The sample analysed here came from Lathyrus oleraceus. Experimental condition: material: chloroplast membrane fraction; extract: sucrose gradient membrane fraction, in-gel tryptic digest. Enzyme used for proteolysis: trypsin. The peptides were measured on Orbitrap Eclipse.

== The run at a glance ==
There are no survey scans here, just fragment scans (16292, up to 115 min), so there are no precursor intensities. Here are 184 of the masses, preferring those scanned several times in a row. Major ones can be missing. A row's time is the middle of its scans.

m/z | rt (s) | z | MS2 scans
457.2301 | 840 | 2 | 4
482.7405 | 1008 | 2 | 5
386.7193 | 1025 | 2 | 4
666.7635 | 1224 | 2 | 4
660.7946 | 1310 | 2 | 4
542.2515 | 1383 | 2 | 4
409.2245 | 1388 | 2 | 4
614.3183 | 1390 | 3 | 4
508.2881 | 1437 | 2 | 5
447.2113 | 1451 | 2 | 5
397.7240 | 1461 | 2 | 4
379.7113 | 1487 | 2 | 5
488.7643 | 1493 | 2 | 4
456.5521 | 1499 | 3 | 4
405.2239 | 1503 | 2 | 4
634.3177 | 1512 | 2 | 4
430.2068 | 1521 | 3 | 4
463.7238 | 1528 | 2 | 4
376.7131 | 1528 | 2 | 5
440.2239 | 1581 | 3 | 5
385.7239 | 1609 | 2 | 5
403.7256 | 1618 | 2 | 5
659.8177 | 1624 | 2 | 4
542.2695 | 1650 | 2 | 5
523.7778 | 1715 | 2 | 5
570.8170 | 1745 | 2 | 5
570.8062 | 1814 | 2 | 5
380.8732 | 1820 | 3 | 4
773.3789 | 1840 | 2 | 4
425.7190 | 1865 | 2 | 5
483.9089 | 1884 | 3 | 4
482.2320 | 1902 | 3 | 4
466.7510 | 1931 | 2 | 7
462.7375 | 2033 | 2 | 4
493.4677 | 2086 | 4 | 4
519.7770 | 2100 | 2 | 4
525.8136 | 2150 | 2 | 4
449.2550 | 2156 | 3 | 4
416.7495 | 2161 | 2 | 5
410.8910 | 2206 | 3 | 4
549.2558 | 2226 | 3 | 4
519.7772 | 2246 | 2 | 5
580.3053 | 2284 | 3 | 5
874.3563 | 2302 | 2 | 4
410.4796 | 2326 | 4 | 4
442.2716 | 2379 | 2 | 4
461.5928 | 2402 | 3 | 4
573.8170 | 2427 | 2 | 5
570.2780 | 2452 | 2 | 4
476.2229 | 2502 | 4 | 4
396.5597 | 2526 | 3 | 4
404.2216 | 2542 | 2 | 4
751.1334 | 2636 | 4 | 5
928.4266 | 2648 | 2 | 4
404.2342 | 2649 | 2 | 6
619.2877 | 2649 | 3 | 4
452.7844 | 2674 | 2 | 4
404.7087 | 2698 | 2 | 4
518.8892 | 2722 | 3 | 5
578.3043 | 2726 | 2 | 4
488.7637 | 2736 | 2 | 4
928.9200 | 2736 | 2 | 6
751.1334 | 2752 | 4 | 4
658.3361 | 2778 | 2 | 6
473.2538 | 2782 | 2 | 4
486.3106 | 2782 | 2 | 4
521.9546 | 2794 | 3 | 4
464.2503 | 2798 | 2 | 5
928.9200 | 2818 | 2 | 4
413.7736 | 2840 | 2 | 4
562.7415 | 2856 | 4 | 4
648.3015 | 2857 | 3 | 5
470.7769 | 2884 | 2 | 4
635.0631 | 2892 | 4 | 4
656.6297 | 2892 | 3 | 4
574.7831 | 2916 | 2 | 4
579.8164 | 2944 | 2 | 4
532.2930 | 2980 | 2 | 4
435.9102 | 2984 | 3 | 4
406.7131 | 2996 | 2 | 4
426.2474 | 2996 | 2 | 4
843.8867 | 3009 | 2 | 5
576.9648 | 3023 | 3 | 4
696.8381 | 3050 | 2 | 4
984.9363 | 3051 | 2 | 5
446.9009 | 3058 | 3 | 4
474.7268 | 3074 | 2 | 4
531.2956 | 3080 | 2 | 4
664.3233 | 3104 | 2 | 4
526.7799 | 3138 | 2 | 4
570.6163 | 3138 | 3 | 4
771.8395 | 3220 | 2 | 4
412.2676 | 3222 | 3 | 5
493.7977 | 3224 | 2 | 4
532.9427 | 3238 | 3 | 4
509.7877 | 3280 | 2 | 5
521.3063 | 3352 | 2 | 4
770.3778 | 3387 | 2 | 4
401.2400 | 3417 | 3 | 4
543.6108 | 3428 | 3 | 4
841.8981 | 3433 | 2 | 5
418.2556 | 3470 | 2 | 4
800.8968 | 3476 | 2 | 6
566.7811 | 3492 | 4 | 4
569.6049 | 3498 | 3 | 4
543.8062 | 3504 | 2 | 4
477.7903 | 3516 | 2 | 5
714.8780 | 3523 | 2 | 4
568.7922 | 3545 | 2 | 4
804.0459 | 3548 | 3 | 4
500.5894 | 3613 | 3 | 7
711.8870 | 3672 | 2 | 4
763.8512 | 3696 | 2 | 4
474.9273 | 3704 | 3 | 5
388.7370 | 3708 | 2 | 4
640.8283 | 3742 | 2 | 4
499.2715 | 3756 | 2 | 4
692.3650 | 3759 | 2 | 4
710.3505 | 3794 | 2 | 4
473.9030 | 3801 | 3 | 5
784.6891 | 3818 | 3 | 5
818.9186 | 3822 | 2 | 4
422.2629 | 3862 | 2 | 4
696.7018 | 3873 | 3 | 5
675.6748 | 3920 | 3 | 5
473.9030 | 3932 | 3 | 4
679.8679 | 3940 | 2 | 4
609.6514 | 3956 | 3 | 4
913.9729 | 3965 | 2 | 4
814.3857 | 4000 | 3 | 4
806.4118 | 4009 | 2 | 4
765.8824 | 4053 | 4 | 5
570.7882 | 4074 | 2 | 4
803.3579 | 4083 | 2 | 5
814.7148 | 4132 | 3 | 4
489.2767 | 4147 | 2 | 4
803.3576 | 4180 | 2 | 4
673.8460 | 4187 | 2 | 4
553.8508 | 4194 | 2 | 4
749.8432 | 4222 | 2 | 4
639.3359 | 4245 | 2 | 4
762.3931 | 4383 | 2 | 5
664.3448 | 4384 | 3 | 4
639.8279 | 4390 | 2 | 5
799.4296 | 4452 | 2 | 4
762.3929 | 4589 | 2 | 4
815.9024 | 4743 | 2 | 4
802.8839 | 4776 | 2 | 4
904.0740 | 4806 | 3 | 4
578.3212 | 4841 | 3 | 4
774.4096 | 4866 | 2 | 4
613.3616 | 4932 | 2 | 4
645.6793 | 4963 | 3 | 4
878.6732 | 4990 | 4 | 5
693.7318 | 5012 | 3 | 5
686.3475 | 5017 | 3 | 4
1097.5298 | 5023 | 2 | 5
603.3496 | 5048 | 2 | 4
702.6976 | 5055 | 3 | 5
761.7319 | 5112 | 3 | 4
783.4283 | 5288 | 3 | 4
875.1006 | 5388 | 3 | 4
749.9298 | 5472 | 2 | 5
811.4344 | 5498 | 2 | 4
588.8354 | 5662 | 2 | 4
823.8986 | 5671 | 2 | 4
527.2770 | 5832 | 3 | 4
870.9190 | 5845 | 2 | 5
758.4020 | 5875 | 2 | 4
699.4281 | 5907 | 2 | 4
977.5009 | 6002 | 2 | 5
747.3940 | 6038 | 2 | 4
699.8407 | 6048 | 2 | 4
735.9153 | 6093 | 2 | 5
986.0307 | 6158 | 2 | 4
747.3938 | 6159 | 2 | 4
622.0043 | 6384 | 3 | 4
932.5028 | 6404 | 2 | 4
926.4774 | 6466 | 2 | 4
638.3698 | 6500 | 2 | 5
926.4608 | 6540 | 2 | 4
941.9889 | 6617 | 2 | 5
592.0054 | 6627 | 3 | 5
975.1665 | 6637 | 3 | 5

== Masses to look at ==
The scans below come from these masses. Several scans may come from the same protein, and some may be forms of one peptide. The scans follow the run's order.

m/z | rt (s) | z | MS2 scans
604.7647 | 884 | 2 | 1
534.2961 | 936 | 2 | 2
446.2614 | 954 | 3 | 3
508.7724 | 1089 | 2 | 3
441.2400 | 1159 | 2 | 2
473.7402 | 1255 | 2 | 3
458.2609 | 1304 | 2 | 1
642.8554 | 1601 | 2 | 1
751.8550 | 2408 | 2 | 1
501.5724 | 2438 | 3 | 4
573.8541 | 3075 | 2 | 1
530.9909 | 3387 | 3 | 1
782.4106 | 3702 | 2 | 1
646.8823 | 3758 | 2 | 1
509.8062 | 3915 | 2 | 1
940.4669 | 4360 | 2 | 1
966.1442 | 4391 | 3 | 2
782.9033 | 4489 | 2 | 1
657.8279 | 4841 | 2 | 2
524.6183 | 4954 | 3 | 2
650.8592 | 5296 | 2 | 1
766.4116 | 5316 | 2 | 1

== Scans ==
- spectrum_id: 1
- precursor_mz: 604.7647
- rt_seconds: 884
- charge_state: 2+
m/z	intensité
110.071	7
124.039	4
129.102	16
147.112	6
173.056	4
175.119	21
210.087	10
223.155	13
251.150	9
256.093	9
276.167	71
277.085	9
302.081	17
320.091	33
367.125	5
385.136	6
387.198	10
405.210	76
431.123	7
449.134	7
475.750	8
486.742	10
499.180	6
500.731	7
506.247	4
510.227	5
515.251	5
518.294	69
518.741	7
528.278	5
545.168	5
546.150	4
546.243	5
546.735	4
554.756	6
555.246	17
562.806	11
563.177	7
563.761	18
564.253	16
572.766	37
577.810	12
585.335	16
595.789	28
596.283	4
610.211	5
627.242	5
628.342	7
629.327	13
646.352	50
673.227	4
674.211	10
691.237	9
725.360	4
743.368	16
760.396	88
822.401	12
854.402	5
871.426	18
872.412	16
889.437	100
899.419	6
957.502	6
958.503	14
Fragment assignments:
889.437: y7
760.396: y6
405.210: y3
276.167: y2
518.294: y4
646.352: y5
572.766: p-CH4SO++
320.091: b3
175.119: y1
871.426: y7-H2O
302.081: b3-H2O
872.412: y7-NH3
743.368: y6-NH3
629.327: y5-NH3
674.211: b6-NH3
387.198: y3-H2O
486.742: y8-CH4SO++
256.093: b3-CH4SO
277.085: int. M(ox)E
691.237: b6
563.177: b5
628.342: y5-H2O
518.741: y8++
449.134: b4
431.123: b4-H2O
385.136: b4-CH4SO
499.180: b5-CH4SO
627.242: b6-CH4SO
510.227: y8-NH3++
545.168: b5-H2O
673.227: b6-H2O
546.150: b5-NH3
173.056: b2
Suggested sequence: DGM(ox)ENQIETR 99%

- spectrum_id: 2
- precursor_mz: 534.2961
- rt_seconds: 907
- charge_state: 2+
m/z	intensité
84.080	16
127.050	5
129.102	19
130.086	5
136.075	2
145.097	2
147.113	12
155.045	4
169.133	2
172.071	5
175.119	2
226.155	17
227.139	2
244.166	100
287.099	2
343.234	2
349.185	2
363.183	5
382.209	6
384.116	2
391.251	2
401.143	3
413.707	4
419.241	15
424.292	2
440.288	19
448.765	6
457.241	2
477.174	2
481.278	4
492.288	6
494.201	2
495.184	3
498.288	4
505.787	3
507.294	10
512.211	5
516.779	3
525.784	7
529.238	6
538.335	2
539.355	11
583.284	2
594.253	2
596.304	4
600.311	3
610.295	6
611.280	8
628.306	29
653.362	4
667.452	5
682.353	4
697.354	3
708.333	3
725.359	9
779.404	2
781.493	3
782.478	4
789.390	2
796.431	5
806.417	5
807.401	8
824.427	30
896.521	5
Fragment assignments:
244.166: y2
824.427: b8
628.306: b6
129.102: y1-H2O
440.288: y4
226.155: y2-H2O
84.080: imm. K-NH3
147.113: y1
539.355: y5
725.359: b7
611.280: b6-NH3
807.401: b8-NH3
525.784: p-NH3++
610.295: b6-H2O
448.765: y8++
529.238: b5
806.417: b8-H2O
512.211: b5-NH3
667.452: y6
130.086: y1-NH3
896.521: y8
172.071: b2
363.183: b7++
796.431: a8
155.045: b2-NH3
600.311: a6
401.143: b4
781.493: y7
708.333: b7-NH3
505.787: y9++
343.234: y3
457.241: int. N(deam)NKV
227.139: y2-NH3
391.251: y7++
287.099: b3
424.292: int. KVPV
384.116: b4-NH3
Suggested sequence: GNN(deam)NKVPVPK 98%

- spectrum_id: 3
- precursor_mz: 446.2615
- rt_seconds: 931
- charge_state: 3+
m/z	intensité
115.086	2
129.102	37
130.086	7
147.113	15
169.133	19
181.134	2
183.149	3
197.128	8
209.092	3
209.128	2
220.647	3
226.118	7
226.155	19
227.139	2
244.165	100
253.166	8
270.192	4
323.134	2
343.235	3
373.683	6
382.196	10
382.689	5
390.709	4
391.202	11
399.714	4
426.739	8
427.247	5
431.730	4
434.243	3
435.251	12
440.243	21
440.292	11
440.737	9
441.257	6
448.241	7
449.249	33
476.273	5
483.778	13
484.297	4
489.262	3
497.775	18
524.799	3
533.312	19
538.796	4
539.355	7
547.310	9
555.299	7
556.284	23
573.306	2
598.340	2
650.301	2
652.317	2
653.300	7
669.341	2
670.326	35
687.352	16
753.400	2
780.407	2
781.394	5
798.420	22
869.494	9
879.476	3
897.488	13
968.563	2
Relative to scan 2, this peptide measures about 269.19 Da heavier. The peaks in common include that scan's y1, y2, y3 and y5. Shifted by that mass, divided by the ion's charge: that scan's b2 to 441.257 (b4 here), b4 to 670.326 (b6 here), b5 to 798.420 (b7 here), b6 to 897.488 (b8 here), b7++ to 497.775 (b9++ here).
Fragment assignments:
244.165: y2
129.102: y1-H2O
670.326: b6
449.249: b8++
798.420: b7
440.243: b8-H2O++
226.155: y2-H2O
169.133: int. VP-CO
497.775: b9++
147.113: y1
897.488: b8
391.202: b7-NH3++
440.737: b8-NH3++
547.310: b10++
869.494: a8
197.128: int. VP
253.166: b2-NH3
539.355: y5
555.299: b5
130.086: y1-NH3
653.300: b6-NH3
441.257: b4
781.394: b7-NH3
390.709: b7-H2O++
270.192: b2
399.714: b7++
538.796: b10-NH3++
343.235: y3
220.647: y4++
879.476: b8-H2O
489.262: b9-NH3++
227.139: y2-NH3
652.317: b6-H2O
780.407: b7-H2O
Suggested sequence: LRGNNN(deam)KVPVPK 65%; else LRGNN(deam)NKVPVPK 30%
Positional isomers that this scan does not fully resolve.

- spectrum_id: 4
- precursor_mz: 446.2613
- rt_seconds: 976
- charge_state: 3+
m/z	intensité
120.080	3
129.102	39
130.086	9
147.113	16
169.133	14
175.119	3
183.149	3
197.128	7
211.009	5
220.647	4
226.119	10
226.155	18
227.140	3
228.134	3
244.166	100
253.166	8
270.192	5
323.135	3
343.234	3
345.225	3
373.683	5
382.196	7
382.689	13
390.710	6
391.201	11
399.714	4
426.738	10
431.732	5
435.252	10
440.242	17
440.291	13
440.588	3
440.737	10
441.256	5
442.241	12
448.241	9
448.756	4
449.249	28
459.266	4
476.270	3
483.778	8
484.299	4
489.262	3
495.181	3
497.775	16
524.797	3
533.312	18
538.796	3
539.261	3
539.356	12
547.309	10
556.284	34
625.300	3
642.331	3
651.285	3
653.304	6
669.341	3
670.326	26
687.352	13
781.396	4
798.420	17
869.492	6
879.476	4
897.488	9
Against scan 2, the neutral mass is about 269.18 Da heavier. The peaks in common include scan 2's y1, y2, y3, y4 and y5. Moved by the same mass: scan 2's b2 to 441.256 (b4 here), b3 to 556.284 (b5 here), b4 to 670.326 (b6 here), b5 to 798.420 (b7 here), b6 to 897.488 (b8 here).
Fragment assignments:
244.166: y2
129.102: y1-H2O
556.284: b5
449.249: b8++
670.326: b6
226.155: y2-H2O
440.242: b8-H2O++
798.420: b7
497.775: b9++
147.113: y1
169.133: int. VP-CO
440.291: y4
539.356: y5
391.201: b7-NH3++
440.737: b8-NH3++
547.309: b10++
897.488: b8
130.086: y1-NH3
253.166: b2-NH3
197.128: int. VP
869.492: a8
390.710: b7-H2O++
653.304: b6-NH3
441.256: b4
270.192: b2
879.476: b8-H2O
220.647: y4++
399.714: b7++
781.396: b7-NH3
538.796: b10-NH3++
440.588: p-NH3+++
343.234: y3
227.140: y2-NH3
489.262: b9-NH3++
539.261: b5-NH3
642.331: a6
Suggested sequence: LRGNN(deam)NKVPVPK 65%; else LRGN(deam)NNKVPVPK 30%
Positional isomers that this scan does not fully resolve.

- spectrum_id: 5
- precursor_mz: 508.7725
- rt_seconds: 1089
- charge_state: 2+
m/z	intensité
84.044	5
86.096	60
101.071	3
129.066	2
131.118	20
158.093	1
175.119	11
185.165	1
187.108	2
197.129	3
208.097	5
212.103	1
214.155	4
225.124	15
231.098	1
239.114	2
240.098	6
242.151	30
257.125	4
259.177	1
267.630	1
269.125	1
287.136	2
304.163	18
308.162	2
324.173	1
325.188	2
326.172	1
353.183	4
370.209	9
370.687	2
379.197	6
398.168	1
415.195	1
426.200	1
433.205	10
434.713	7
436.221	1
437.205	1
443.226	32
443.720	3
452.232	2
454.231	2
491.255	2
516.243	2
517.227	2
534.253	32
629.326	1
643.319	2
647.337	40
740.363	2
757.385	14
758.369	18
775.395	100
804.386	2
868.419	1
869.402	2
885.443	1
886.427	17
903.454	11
Fragment assignments:
775.395: y6
86.096: imm. L/I
647.337: y5
443.226: y7-H2O++
534.253: y4
242.151: b2
304.163: y2
758.369: y6-NH3
886.427: y7-NH3
225.124: b2-NH3
757.385: y6-H2O
175.119: y1
903.454: y7
433.205: y3
370.209: b3
379.197: y6-H2O++
84.044: imm. E-H2O
353.183: b3-NH3
214.155: a2
257.125: int. QQ
443.720: y7-NH3++
101.071: imm. Q
452.232: y7++
517.227: y4-NH3
287.136: y2-NH3
516.243: y4-H2O
267.630: y4++
415.195: y3-H2O
158.093: y1-NH3
629.326: y5-H2O
324.173: y5++
885.443: y7-H2O
231.098: int. TE
Suggested sequence: IQQLTEER 99%

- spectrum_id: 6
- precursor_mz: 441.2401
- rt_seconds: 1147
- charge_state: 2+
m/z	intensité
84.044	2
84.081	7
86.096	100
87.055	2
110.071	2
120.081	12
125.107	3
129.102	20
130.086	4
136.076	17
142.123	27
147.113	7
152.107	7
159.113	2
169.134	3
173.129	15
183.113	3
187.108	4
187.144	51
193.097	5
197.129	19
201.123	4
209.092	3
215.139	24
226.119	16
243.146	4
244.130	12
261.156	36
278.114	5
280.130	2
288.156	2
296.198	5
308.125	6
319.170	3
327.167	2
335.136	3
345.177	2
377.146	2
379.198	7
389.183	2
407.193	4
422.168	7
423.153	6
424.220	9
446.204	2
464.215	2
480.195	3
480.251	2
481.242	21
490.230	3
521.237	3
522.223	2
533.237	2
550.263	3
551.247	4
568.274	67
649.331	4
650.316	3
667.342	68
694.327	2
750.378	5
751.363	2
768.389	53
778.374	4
Fragment assignments:
86.096: imm. L/I
667.342: y6
568.274: y5
768.389: y7
187.144: a2
261.156: y2
215.139: b2
481.242: y4
129.102: y1-H2O
197.129: b2-H2O
136.076: imm. Y
173.129: int. TV-CO
244.130: y2-NH3
424.220: y3
422.168: int. SGYN
84.081: imm. K-NH3
147.113: y1
308.125: int. SGY
296.198: b3-H2O
278.114: int. YN
750.378: y7-H2O
407.193: y3-NH3
201.123: int. TV
130.086: y1-NH3
551.247: y5-NH3
243.146: y2-H2O
649.331: y6-H2O
187.108: int. VS
550.263: y5-H2O
650.316: y6-NH3
183.113: int. TV-H2O
335.136: int. GYN
159.113: int. VS-CO
87.055: imm. N
751.363: y7-NH3
345.177: int. TVSG
288.156: int. TVS
464.215: y4-NH3
Suggested sequence: ITVSGYNK 99%

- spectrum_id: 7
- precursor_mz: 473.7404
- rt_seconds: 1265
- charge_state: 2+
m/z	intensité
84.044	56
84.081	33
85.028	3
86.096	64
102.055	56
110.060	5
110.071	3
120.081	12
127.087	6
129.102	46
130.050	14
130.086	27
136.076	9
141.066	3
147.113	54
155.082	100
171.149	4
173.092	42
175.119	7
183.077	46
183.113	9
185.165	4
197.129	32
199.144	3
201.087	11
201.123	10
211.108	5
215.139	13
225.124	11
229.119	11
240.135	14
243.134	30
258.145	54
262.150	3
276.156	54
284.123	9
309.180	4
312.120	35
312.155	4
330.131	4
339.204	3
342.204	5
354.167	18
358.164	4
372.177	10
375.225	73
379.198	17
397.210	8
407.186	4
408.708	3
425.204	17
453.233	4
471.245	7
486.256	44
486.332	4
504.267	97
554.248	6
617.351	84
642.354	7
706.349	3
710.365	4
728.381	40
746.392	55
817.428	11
Fragment assignments:
504.267: y4
617.351: y5
375.225: y3
86.096: imm. L/I
102.055: a1
84.044: imm. E-H2O
746.392: y6
276.156: y2
258.145: y2-H2O
147.113: y1
129.102: y1-H2O
183.077: b2-H2O
486.256: y4-H2O
173.092: a2
728.381: y6-H2O
312.120: b3-H2O
84.081: imm. K-NH3
243.134: int. EL
130.086: y1-NH3
354.167: int. ELE-H2O
425.204: b4-H2O
215.139: int. EL-CO
201.087: b2
229.119: int. EV
225.124: int. EL-H2O
817.428: y7
372.177: int. ELE
201.123: int. EV-CO
471.245: int. ELEV
554.248: b5-H2O
342.204: int. LEV
211.108: int. EV-H2O
330.131: b3
309.180: y5++
Suggested sequence: EAELEVEK 99%

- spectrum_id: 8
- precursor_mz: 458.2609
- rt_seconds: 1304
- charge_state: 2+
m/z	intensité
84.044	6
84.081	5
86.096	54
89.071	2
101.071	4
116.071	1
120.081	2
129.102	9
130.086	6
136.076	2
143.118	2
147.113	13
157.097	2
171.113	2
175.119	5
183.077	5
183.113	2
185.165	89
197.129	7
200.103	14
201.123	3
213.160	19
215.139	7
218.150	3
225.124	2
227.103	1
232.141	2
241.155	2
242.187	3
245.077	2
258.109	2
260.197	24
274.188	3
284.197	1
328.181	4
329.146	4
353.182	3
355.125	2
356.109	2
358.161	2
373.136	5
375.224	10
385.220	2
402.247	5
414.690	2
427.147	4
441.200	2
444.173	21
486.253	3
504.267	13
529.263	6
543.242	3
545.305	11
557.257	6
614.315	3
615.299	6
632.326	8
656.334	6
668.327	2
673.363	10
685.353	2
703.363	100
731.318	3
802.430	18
Fragment assignments:
703.363: y6
185.165: a2
86.096: imm. L/I
260.197: y2
444.173: int. AQED
213.160: b2
802.430: y7
200.103: int. AQ
504.267: y4
147.113: y1
375.224: y3
129.102: y1-H2O
632.326: y5
84.044: imm. E-H2O
130.086: y1-NH3
615.299: y5-NH3
373.136: int. QED
84.081: imm. K-NH3
101.071: imm. Q
329.146: int. AQE
614.315: y5-H2O
486.253: y4-H2O
242.187: y2-H2O
355.125: int. QED-H2O
245.077: int. ED
143.118: int. VA-CO
258.109: int. QE
171.113: int. VA
685.353: y6-H2O
358.161: int. EDI
284.197: b3
Suggested sequence: LVAQEDIK 99%

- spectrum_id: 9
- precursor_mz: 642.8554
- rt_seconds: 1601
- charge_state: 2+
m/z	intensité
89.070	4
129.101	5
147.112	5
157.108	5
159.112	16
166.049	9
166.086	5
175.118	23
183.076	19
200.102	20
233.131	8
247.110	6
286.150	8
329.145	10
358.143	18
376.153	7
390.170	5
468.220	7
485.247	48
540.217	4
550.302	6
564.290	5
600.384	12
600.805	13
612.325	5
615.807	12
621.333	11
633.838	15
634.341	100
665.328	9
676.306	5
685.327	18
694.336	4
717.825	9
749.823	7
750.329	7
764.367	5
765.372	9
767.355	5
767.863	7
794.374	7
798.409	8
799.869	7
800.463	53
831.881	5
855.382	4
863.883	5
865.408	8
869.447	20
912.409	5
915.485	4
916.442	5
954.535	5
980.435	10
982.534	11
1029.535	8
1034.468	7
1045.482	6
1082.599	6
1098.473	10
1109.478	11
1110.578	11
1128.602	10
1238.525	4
Fragment assignments:
634.341: p-NH3++
800.463: y7
485.247: b4
175.118: y1
869.447: b8
685.327: b6
600.384: y5
1110.578: b10
982.534: b9
1128.602: y10
798.409: b7
1029.535: y9
286.150: y2-NH3
468.220: b4-NH3
1082.599: a10
157.108: y1-H2O
954.535: a9
915.485: y8
Suggested sequence: RVNDAEIALQR 99%
Further peaks fit a co-eluting peptide: AQEVM(ox)LEEDAEDM(ox)QKK, 3+, precursor 642.62. Ions: y1 147.112, b2 200.102, b3 329.145, y4 550.302, y5 665.328, y6 794.374, y7 865.408, y8 980.435, y9 1109.478, y10 1238.525

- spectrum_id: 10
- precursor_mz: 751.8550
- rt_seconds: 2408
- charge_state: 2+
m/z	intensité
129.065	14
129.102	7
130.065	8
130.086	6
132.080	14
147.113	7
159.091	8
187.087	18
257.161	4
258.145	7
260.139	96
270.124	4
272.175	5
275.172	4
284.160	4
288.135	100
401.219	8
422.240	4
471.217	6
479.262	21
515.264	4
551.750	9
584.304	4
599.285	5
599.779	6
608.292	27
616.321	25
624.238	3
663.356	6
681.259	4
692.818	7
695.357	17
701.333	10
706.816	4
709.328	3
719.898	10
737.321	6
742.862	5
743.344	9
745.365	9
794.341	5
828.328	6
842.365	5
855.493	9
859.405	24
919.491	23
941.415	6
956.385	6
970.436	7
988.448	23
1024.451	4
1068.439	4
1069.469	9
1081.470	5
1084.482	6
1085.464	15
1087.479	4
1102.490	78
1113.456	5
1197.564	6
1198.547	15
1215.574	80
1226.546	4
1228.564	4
Fragment assignments:
288.135: b2
260.139: a2
1215.574: y10
1102.490: y9
608.292: y10++
616.321: y5
859.405: y7
988.448: y8
479.262: y4
1085.464: y9-NH3
1198.547: y10-NH3
701.333: y11++
745.365: y6
743.344: p-NH3++
551.750: y9++
159.091: imm. W
401.219: b3
129.102: y1-H2O
970.436: y8-H2O
258.145: y2-NH3
147.113: y1
692.818: y11-NH3++
1197.564: y10-H2O
1084.482: y9-H2O
599.779: y10-NH3++
471.217: int. LNEN
130.086: y1-NH3
1081.470: b9
275.172: y2
422.240: y3
270.124: b2-H2O
1024.451: b8
257.161: y2-H2O
515.264: b4
Suggested sequence: TWLNENEHGFQK 99%

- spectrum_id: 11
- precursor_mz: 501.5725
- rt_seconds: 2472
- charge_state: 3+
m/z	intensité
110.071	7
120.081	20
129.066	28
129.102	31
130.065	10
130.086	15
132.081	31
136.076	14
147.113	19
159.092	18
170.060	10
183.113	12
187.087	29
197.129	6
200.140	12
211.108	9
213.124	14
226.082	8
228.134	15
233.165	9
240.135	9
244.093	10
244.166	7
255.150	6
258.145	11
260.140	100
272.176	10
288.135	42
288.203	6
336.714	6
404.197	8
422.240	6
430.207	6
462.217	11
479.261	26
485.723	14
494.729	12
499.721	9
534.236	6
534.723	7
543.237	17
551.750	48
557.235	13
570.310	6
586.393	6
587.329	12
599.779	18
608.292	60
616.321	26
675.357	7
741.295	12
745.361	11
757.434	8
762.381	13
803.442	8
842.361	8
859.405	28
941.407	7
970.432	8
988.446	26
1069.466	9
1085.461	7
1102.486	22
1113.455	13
Same neutral mass as scan 10, at another charge. Recurring here: that scan's y4, y5, y6, y7, y8, y9, y9++ and y10++.
Fragment assignments:
260.140: a2
608.292: y10++
551.750: y9++
288.135: b2
129.102: y1-H2O
859.405: y7
988.446: y8
616.321: y5
479.261: y4
1102.486: y9
120.081: imm. F
147.113: y1
159.092: imm. W
599.779: y10-NH3++
543.237: y9-NH3++
228.134: int. LN
130.086: y1-NH3
485.723: y8-H2O++
494.729: y8++
200.140: int. LN-CO
745.361: y6
258.145: y2-NH3
244.093: int. NE
240.135: y4++
226.082: int. NE-H2O
970.432: y8-H2O
1085.461: y9-NH3
110.071: imm. H
422.240: y3
430.207: y7++
Suggested sequence: TWLNENEHGFQK 99%

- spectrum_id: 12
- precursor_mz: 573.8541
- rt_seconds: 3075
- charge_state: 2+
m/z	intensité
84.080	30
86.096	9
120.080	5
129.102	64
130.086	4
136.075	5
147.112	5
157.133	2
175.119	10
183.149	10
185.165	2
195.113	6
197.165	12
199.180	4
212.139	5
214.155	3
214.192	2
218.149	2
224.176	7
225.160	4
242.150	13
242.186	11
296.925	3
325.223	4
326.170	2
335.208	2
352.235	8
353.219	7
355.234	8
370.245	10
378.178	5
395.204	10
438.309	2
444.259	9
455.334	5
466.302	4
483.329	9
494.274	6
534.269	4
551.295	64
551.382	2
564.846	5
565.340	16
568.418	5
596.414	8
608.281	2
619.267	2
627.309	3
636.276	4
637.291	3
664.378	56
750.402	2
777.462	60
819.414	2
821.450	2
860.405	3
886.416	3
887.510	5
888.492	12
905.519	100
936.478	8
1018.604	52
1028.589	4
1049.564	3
Fragment assignments:
905.519: y8
551.295: y5
777.462: y7
664.378: y6
1018.604: y9
84.080: imm. K-NH3
565.340: p-NH3++
242.150: int. LQ
888.492: y8-NH3
242.186: b2
395.204: y3
370.245: b3
175.119: y1
86.096: imm. L/I
483.329: b4
596.414: b5
355.234: int. LQL
352.235: b3-H2O
224.176: b2-H2O
353.219: b3-NH3
494.274: y4
568.418: a5
455.334: a4
136.075: imm. Y
564.846: p-H2O++
378.178: y3-NH3
466.302: b4-NH3
225.160: b2-NH3
534.269: y5-NH3
214.155: int. LQ-CO
214.192: a2
Suggested sequence: KLQLIGVGYR 99%

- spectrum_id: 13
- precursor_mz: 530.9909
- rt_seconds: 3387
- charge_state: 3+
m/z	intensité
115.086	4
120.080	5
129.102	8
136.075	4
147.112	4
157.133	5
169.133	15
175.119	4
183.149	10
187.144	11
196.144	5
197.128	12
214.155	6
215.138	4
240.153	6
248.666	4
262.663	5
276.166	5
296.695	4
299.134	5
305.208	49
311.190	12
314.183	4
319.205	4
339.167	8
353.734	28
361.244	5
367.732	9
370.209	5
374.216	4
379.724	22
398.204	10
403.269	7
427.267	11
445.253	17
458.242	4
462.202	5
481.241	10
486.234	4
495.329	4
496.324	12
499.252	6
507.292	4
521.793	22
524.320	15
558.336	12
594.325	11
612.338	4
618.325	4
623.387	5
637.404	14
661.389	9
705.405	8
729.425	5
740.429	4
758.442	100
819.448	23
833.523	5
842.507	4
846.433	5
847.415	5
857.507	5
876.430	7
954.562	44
Fragment assignments:
758.442: y7
954.562: y9
379.724: y7++
524.320: b5
637.404: b6
496.324: a5
427.267: b4
594.325: int. PVPSNV
398.204: int. VPSN
661.389: y6
367.732: b7++
129.102: y1-H2O
499.252: int. PSNVT
857.507: y8
299.134: int. PSN
361.244: y3
833.523: b8
262.663: b5++
612.338: int. PSNVTI
507.292: b5-NH3
740.429: y7-H2O
147.112: y1
314.183: int. GKQ
319.205: b6++
Suggested sequence: IGKQPIPVPSNVTIK 99%

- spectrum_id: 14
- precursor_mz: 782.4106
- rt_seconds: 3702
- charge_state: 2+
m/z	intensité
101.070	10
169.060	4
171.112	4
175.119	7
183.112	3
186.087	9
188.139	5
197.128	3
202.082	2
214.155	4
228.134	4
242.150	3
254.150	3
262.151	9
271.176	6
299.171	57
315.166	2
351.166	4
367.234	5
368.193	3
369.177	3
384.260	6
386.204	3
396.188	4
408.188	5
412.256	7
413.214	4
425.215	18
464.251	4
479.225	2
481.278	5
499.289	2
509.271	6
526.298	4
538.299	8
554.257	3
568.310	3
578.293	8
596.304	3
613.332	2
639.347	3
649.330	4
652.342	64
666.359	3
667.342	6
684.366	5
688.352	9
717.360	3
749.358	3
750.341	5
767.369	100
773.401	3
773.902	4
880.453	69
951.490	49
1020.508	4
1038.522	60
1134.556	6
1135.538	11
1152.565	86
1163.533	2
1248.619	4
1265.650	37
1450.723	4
Fragment assignments:
767.369: y6
1152.565: y10
880.453: y7
652.342: y5
1038.522: y9
299.171: b3
951.490: y8
1265.650: y11
425.215: y3
1135.538: y10-NH3
101.070: imm. Q
262.151: y2
186.087: int. GQ
688.352: y12-H2O++
538.299: y4
412.256: b4
175.119: y1
384.260: a4
667.342: b7-NH3
271.176: a3
1134.556: y10-H2O
509.271: b5-NH3
684.366: b7
408.188: y3-NH3
750.341: y6-NH3
1248.619: y11-NH3
171.112: b2
214.155: int. QL-CO
413.214: int. GQLN
1450.723: y13
1020.508: y9-H2O
526.298: b5
773.902: p-NH3++
228.134: int. LN
749.358: y6-H2O
773.401: p-H2O++
386.204: int. LNSA
666.359: b7-H2O
596.304: b6-NH3
242.150: int. QL
717.360: y13-NH3++
202.082: int. NS
613.332: b6
315.166: int. LNS
Suggested sequence: IGQLNSAIDNIYSR 99%

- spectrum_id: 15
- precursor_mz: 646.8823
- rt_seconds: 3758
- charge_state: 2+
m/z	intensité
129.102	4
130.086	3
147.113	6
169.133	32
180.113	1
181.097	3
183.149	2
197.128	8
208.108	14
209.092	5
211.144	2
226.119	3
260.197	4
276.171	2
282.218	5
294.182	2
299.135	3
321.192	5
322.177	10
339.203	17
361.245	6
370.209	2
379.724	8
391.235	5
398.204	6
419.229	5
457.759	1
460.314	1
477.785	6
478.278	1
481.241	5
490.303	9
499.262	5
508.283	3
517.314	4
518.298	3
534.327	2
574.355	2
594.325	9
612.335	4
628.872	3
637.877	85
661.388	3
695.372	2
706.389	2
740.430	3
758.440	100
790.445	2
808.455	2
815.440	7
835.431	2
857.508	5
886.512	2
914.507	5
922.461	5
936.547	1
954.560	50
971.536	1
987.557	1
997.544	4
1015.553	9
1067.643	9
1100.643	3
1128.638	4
Against scan 13, this peptide measures about 298.20 Da lighter. Recurring here: scan 13's y1, y3, y6, y7, y7++, y8 and y9. Moved by the same mass: scan 13's b5 to 226.119 (b2 here), b6 to 339.203 (b3 here).
Fragment assignments:
758.440: y7
637.877: p-H2O++
954.560: y9
169.133: int. PV-CO
339.203: b3
208.108: b2-H2O
322.177: b3-NH3
1067.643: y10
1015.553: b10-H2O
594.325: int. PVPSNV
379.724: y7++
197.128: int. PV
815.440: b8-H2O
147.113: y1
361.245: y3
398.204: int. VPSN
477.785: y9++
857.508: y8
209.092: b2-NH3
321.192: b3-H2O
914.507: b9-H2O
419.229: b4-NH3
260.197: y2
1128.638: b11-H2O
517.314: b5-H2O
612.335: int. PSNVTI
129.102: y1-H2O
130.086: y1-NH3
740.430: y7-H2O
661.388: y6
226.119: b2
518.298: b5-NH3
299.135: int. PSN
183.149: int. PI-CO
211.144: int. PI
534.327: y10++
574.355: y5
294.182: int. PVP
460.314: y4
936.547: y9-H2O
Suggested sequence: QPIPVPSNVTIK 99%

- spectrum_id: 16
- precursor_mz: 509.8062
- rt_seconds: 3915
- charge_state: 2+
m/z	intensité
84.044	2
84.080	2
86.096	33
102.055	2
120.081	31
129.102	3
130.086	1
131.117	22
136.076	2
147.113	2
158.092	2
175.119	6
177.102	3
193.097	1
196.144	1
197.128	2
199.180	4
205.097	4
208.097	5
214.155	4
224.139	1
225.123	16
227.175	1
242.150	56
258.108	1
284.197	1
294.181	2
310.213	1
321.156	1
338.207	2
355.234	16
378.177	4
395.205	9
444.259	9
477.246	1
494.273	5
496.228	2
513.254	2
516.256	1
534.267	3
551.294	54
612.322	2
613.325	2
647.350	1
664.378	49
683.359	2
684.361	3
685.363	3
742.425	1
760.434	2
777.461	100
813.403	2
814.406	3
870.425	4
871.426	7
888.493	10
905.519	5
Relative to scan 12, the neutral mass is about 128.10 Da lighter. The peaks in common include scan 12's y1, y3, y4, y5, y6, y7 and y8. Moved by the same mass: scan 12's b3 to 242.150 (b2 here), b4 to 355.234 (b3 here).
Fragment assignments:
777.461: y7
242.150: b2
551.294: y5
664.378: y6
86.096: imm. L/I
225.123: b2-NH3
355.234: b3
888.493: y8-NH3
395.205: y3
175.119: y1
905.519: y8
494.273: y4
214.155: a2
378.177: y3-NH3
199.180: int. LI-CO
534.267: y5-NH3
84.044: imm. Q-NH3
338.207: b3-NH3
760.434: y7-NH3
158.092: y1-NH3
136.076: imm. Y
321.156: y2-NH3
224.139: b2-H2O
227.175: int. LI
284.197: int. LIG
647.350: y6-NH3
477.246: y4-NH3
Suggested sequence: LQLIGVGYR 99%

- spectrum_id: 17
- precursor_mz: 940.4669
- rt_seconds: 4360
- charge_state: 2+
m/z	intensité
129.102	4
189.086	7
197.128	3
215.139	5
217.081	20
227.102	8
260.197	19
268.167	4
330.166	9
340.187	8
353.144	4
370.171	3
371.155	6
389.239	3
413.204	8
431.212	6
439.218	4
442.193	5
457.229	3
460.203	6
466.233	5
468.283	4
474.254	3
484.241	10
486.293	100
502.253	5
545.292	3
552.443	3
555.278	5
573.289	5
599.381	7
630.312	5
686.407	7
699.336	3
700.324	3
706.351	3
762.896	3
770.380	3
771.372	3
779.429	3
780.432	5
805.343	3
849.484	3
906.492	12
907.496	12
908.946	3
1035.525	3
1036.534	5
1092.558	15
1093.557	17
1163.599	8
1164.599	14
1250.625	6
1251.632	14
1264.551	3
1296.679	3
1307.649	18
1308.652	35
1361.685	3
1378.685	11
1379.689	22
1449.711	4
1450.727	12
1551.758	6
Fragment assignments:
486.293: y4
217.081: b2
260.197: y2
1307.649: y13
1093.557: y10 iso1
1092.558: y10
907.496: y8 iso1
906.492: y8
1378.685: y14
484.241: b5-H2O
330.166: b3
340.187: int. IPE
227.102: int. PE
1163.599: y11
413.204: b4-H2O
686.407: y6
599.381: y5
189.086: a2
431.212: b4
1250.625: y12
573.289: b6
215.139: int. IT
555.278: b6-H2O
502.253: b5
630.312: b7
1449.711: y15
468.283: y4-H2O
129.102: y1-H2O
474.254: a5
699.336: b8-H2O
1035.525: y9
197.128: int. IT-H2O
545.292: a6
389.239: y3
Suggested sequence: SEITAAGSAGEGYSIPELK 99%

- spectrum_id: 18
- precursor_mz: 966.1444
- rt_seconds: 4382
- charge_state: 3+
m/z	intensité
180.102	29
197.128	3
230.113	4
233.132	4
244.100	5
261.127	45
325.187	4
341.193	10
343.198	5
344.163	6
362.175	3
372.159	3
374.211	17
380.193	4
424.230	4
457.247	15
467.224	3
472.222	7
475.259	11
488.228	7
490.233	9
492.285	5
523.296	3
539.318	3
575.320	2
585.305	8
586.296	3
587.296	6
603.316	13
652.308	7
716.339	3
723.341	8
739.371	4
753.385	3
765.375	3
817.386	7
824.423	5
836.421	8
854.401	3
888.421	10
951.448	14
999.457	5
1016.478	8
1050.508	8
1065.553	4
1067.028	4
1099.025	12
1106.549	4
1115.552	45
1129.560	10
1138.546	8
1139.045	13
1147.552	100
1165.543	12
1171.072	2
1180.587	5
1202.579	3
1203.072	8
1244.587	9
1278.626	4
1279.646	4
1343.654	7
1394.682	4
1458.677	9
Fragment assignments:
1147.552: y23++
261.127: b2
1115.552: y23-CH4SO++
374.211: b3
457.247: b4-H2O
1139.045: y23-NH3++
603.316: b5
1099.025: y22++
475.259: b4
341.193: y3
888.421: y8
1129.560: y10
1244.587: y11
490.233: int. M(ox)ITQ
1458.677: y13
1138.546: y23-H2O++
1016.478: y9
1203.072: y24-NH3++
1050.508: y21++
836.421: b8-H2O
585.305: b5-H2O
817.386: y7
488.228: y4
1343.654: y12
587.296: y5
344.163: int. M(ox)IT-H2O
343.198: int. ITQ
1180.587: y11-CH4SO
999.457: y9-NH3
824.423: y8-CH4SO
1067.028: y22-CH4SO++
1394.682: y13-CH4SO
325.187: int. ITQ-H2O
424.230: y4-CH4SO
233.132: a2
380.193: int. QPPG
230.113: int. TQ
539.318: b5-CH4SO
197.128: b2-CH4SO
716.339: y6
753.385: y7-CH4SO
362.175: int. M(ox)IT
1202.579: y24-H2O++
467.224: int. PPGGAS
523.296: y5-CH4SO
586.296: b5-NH3
575.320: a5
Suggested sequence: IM(ox)ITQPPGGASGQAIDVDIQATEVM(ox)HGK 99%

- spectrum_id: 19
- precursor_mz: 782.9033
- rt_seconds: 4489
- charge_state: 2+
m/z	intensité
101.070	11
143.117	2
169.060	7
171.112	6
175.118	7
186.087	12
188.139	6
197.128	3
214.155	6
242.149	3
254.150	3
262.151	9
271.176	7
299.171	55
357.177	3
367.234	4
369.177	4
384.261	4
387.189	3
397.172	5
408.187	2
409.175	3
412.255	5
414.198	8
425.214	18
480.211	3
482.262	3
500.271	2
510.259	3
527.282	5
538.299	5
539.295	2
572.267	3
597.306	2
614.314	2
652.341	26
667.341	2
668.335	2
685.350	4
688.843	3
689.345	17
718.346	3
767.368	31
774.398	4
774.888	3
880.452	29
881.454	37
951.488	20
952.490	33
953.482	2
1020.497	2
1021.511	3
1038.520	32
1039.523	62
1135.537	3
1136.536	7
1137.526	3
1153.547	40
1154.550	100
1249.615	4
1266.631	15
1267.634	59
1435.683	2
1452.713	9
Relative to scan 14, the neutral mass is about 0.99 Da heavier. Recurring here: scan 14's y2, y3, y4, y5, y6, y7, y8 and y9. Shifted by that mass: scan 14's b5 to 527.282, b6 to 614.314, b7 to 685.350, y10 to 1153.547, y11 to 1266.631.
Fragment assignments:
299.171: b3
1153.547: y10
1038.520: y9
767.368: y6
880.452: y7
652.341: y5
951.488: y8
425.214: y3
1266.631: y11
186.087: int. GQ
101.070: imm. Q
262.151: y2
414.198: int. GQLN(deam)
271.176: a3
175.118: y1
171.112: b2
214.155: int. QL-CO
527.282: b5
412.255: b4
538.299: y4
384.261: a4
1249.615: y11-NH3
685.350: b7
1135.537: y10-H2O
387.189: int. LN(deam)SA
510.259: b5-NH3
357.177: int. QLN(deam)
688.843: y12-H2O++
242.149: int. QL
408.187: y3-NH3
614.314: b6
667.341: b7-H2O
143.117: a2
Suggested sequence: IGQLN(deam)SAIDNIYSR 99%

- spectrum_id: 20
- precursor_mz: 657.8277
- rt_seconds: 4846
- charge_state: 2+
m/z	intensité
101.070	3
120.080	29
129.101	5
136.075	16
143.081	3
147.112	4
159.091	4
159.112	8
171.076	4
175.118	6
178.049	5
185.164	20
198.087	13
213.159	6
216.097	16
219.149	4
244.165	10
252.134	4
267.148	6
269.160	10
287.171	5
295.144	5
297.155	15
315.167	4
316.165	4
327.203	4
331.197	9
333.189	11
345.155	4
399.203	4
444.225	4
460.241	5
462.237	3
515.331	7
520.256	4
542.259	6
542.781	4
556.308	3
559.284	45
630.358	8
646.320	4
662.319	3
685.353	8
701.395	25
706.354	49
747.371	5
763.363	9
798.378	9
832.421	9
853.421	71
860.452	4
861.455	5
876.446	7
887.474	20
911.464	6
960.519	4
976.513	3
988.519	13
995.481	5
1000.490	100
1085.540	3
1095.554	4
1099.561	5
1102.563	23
Fragment assignments:
1000.490: y8
853.421: b8
706.354: y6
559.284: y5
120.080: imm. F
216.097: b3
297.155: b4-H2O
198.087: b3-H2O
333.189: y3
267.148: int. FF-CO
175.118: y1
542.259: y5-NH3
1099.561: y9
287.171: a4
295.144: int. FF
316.165: y3-NH3
444.225: b5-H2O
315.167: b4
462.237: b5
101.070: a2
Suggested sequence: GASVFFFPEGTR 99%

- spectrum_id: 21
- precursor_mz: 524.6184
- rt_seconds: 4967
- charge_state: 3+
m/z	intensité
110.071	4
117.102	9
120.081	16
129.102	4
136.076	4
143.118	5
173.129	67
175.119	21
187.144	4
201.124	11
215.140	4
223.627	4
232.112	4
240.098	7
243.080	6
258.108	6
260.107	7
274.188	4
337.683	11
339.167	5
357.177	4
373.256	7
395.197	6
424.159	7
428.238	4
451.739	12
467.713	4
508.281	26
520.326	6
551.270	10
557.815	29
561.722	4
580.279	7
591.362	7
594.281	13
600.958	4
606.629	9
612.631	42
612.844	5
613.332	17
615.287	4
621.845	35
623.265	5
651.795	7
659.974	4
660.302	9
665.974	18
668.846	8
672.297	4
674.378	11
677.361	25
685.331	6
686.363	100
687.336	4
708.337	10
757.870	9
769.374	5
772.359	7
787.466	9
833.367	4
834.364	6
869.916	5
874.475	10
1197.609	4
Fragment assignments:
686.363: y11++
173.129: a2
621.845: y10++
557.815: y9++
508.281: y8++
677.361: y11-H2O++
175.119: y1
613.332: y10-NH3++
451.739: y7++
337.683: y5++
201.124: b2
772.359: y6-NH3
240.098: int. EQ-H2O
395.197: y6++
258.108: int. EQ
612.844: y10-H2O++
339.167: int. EQV-H2O
357.177: int. EQV
223.627: y3++
428.238: y3-H2O
Suggested sequence: SLEQVLIDIDRDR 99%

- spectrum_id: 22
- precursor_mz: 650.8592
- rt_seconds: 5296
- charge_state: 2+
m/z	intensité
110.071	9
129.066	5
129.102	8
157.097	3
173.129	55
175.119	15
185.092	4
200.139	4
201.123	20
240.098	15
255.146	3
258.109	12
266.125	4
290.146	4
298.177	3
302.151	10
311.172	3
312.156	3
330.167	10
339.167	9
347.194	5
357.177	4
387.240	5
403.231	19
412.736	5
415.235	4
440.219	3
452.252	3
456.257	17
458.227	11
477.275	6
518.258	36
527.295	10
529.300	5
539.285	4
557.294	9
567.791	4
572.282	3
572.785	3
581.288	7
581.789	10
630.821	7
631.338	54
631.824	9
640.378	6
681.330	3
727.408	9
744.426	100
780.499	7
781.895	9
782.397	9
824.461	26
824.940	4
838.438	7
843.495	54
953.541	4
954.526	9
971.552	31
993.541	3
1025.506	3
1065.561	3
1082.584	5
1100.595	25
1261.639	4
Fragment assignments:
744.426: y6
173.129: a2
843.495: y7
631.338: y5
518.258: y4
971.552: y8
1100.595: y9
201.123: b2
403.231: y3
240.098: int. EQ-H2O
175.119: y1
258.109: int. EQ
458.227: b4
330.167: b3
954.526: y8-NH3
339.167: int. EQV-H2O
557.294: b5
477.275: y8-H2O++
529.300: a5
1082.584: y9-H2O
539.285: b5-H2O
953.541: y8-H2O
290.146: y2
357.177: int. EQV
312.156: b3-H2O
440.219: b4-H2O
Suggested sequence: SLEQVLIDIDR 99%
Further peaks fit a co-eluting peptide: HQQLSELTSHVPFGIVPSLAPSPR, 4+, precursor 650.10. Ions: b2 266.125, y4 456.257, y5 527.295, y6 640.378, y7 727.408, y8 824.461

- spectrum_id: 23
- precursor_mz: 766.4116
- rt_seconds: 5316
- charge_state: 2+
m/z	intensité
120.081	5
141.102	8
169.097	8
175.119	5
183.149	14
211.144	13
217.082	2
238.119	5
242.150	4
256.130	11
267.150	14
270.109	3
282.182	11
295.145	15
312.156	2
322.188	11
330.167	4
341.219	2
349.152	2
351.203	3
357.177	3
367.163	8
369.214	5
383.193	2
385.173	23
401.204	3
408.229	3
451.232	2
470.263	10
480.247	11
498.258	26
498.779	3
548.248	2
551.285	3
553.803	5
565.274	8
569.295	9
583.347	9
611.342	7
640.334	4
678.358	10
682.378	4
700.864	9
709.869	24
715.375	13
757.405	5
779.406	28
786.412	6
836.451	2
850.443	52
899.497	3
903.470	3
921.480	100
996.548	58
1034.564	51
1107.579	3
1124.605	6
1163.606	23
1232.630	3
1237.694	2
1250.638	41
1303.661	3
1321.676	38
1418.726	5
Fragment assignments:
921.480: y8
850.443: y7
1034.564: y9
1250.638: y11
1321.676: y12
779.406: y6
498.258: b5
709.869: y13++
1163.606: y10
385.173: int. PASE
183.149: a2
211.144: b2
322.188: y2
282.182: b3
256.130: int. PAS
480.247: b5-H2O
678.358: y5
470.263: a5
700.864: y13-H2O++
583.347: a6
569.295: int. PASEIA
169.097: int. PA
565.274: y4
141.102: int. PA-CO
611.342: b6
369.214: b4
175.119: y1
1418.726: y13
120.081: imm. F
757.405: p-H2O++
238.119: int. PAS-H2O
682.378: b7
330.167: int. SEI
357.177: int. INE
1232.630: y11-H2O
351.203: b4-H2O
903.470: y8-H2O
401.204: int. ASEI
1303.661: y12-H2O
217.082: int. SE
836.451: b9-H2O
548.248: y4-NH3
312.156: int. SEI-H2O
451.232: y3
341.219: a4
Suggested sequence: LPASEIAATINEFR 99%
Further peaks fit a co-eluting peptide: FFIQPLAPTEAAAR, 2+, precursor 766.42. Ions: b2 295.145, b3 408.229, y7 715.375, y8 786.412, y9 899.497, y10 996.548, y11 1124.605, y12 1237.694

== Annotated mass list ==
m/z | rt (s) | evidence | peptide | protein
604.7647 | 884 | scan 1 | DGM(ox)ENQIETR | Protein ABA DEFICIENT 4 (A0A9D5B3F8)
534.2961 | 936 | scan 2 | GNN(deam)NKVPVPK | Uncharacterized protein (A0A9D5B7S8)
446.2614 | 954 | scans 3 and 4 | LRGNN(deam)NKVPVPK (site uncertain) | Uncharacterized protein (A0A9D5B7S8)
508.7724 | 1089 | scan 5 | IQQLTEER | Uncharacterized protein (A0A9D5AYX4)
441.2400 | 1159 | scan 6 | ITVSGYNK | Large ribosomal subunit protein uL6c (A0A9D5GXB0)
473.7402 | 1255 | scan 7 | EAELEVEK | K(+) efflux antiporter 2 (A0A9D4XHX9)
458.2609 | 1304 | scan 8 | LVAQEDIK | K(+) efflux antiporter 2 (A0A9D4XHX9)
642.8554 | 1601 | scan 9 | RVNDAEIALQR | K(+) efflux antiporter 2 (A0A9D4XHX9)
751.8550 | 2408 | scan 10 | TWLNENEHGFQK | Uncharacterized protein (A0A9D5B7S8)
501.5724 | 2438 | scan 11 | TWLNENEHGFQK | Uncharacterized protein (A0A9D5B7S8)
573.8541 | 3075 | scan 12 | KLQLIGVGYR | Large ribosomal subunit protein uL6c (A0A9D5GXB0)
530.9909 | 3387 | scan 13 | IGKQPIPVPSNVTIK | Large ribosomal subunit protein uL6c (A0A9D5GXB0)
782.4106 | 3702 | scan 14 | IGQLNSAIDNIYSR | Uncharacterized protein (A0A9D5B7S8)
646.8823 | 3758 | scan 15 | QPIPVPSNVTIK | Large ribosomal subunit protein uL6c (A0A9D5GXB0)
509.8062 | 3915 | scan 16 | LQLIGVGYR | Large ribosomal subunit protein uL6c (A0A9D5GXB0)
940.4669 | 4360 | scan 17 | SEITAAGSAGEGYSIPELK | 1-acyl-sn-glycerol-3-phosphate acyltransferase (A0A9D5BDU8)
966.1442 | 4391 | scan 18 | IM(ox)ITQPPGGASGQAIDVDIQATEVM(ox)HGK | ATP-dependent Clp protease proteolytic subunit (A0A9D4YKP0)
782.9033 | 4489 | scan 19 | IGQLN(deam)SAIDNIYSR | Uncharacterized protein (A0A9D5B7S8)
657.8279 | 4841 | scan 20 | GASVFFFPEGTR | 1-acyl-sn-glycerol-3-phosphate acyltransferase (A0A9D5BDU8)
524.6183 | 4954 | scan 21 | SLEQVLIDIDRDR | ATP-dependent Clp protease proteolytic subunit (A0A9D4YKP0)
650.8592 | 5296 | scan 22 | SLEQVLIDIDR | ATP-dependent Clp protease proteolytic subunit (A0A9D4YKP0)
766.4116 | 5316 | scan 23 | LPASEIAATINEFR | K(+) efflux antiporter 2 (A0A9D4XHX9)

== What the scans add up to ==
- Scans 2, 3, 4, 10, 11, 14 and 19: 4 peptides of Uncharacterized protein (KIW84_024496, A0A9D5B7S8). These scans cover residues 96-107 and 138-163 of its 172 residues.
- Scans 6, 12, 13, 15 and 16: 5 peptides of Large ribosomal subunit protein uL6c (KIW84_012907, A0A9D5GXB0). These scans cover residues 70-84, 153-162 and 198-205 of its 247 residues.
- Scans 7, 8, 9 and 23: 4 peptides of K(+) efflux antiporter 2 (KIW84_045189, A0A9D4XHX9). These scans cover residues 244-251, 319-329, 423-430 and 1117-1130 of its 1171 residues.
- Scans 17 and 20: 2 peptides of 1-acyl-sn-glycerol-3-phosphate acyltransferase (KIW84_010589, A0A9D5BDU8). These scans cover residues 62-80 and 226-237 of its 317 residues.
- Scans 18, 21 and 22: 3 peptides of ATP-dependent Clp protease proteolytic subunit (KIW84_024125, A0A9D4YKP0). These scans cover residues 189-216 and 230-242 of its 297 residues.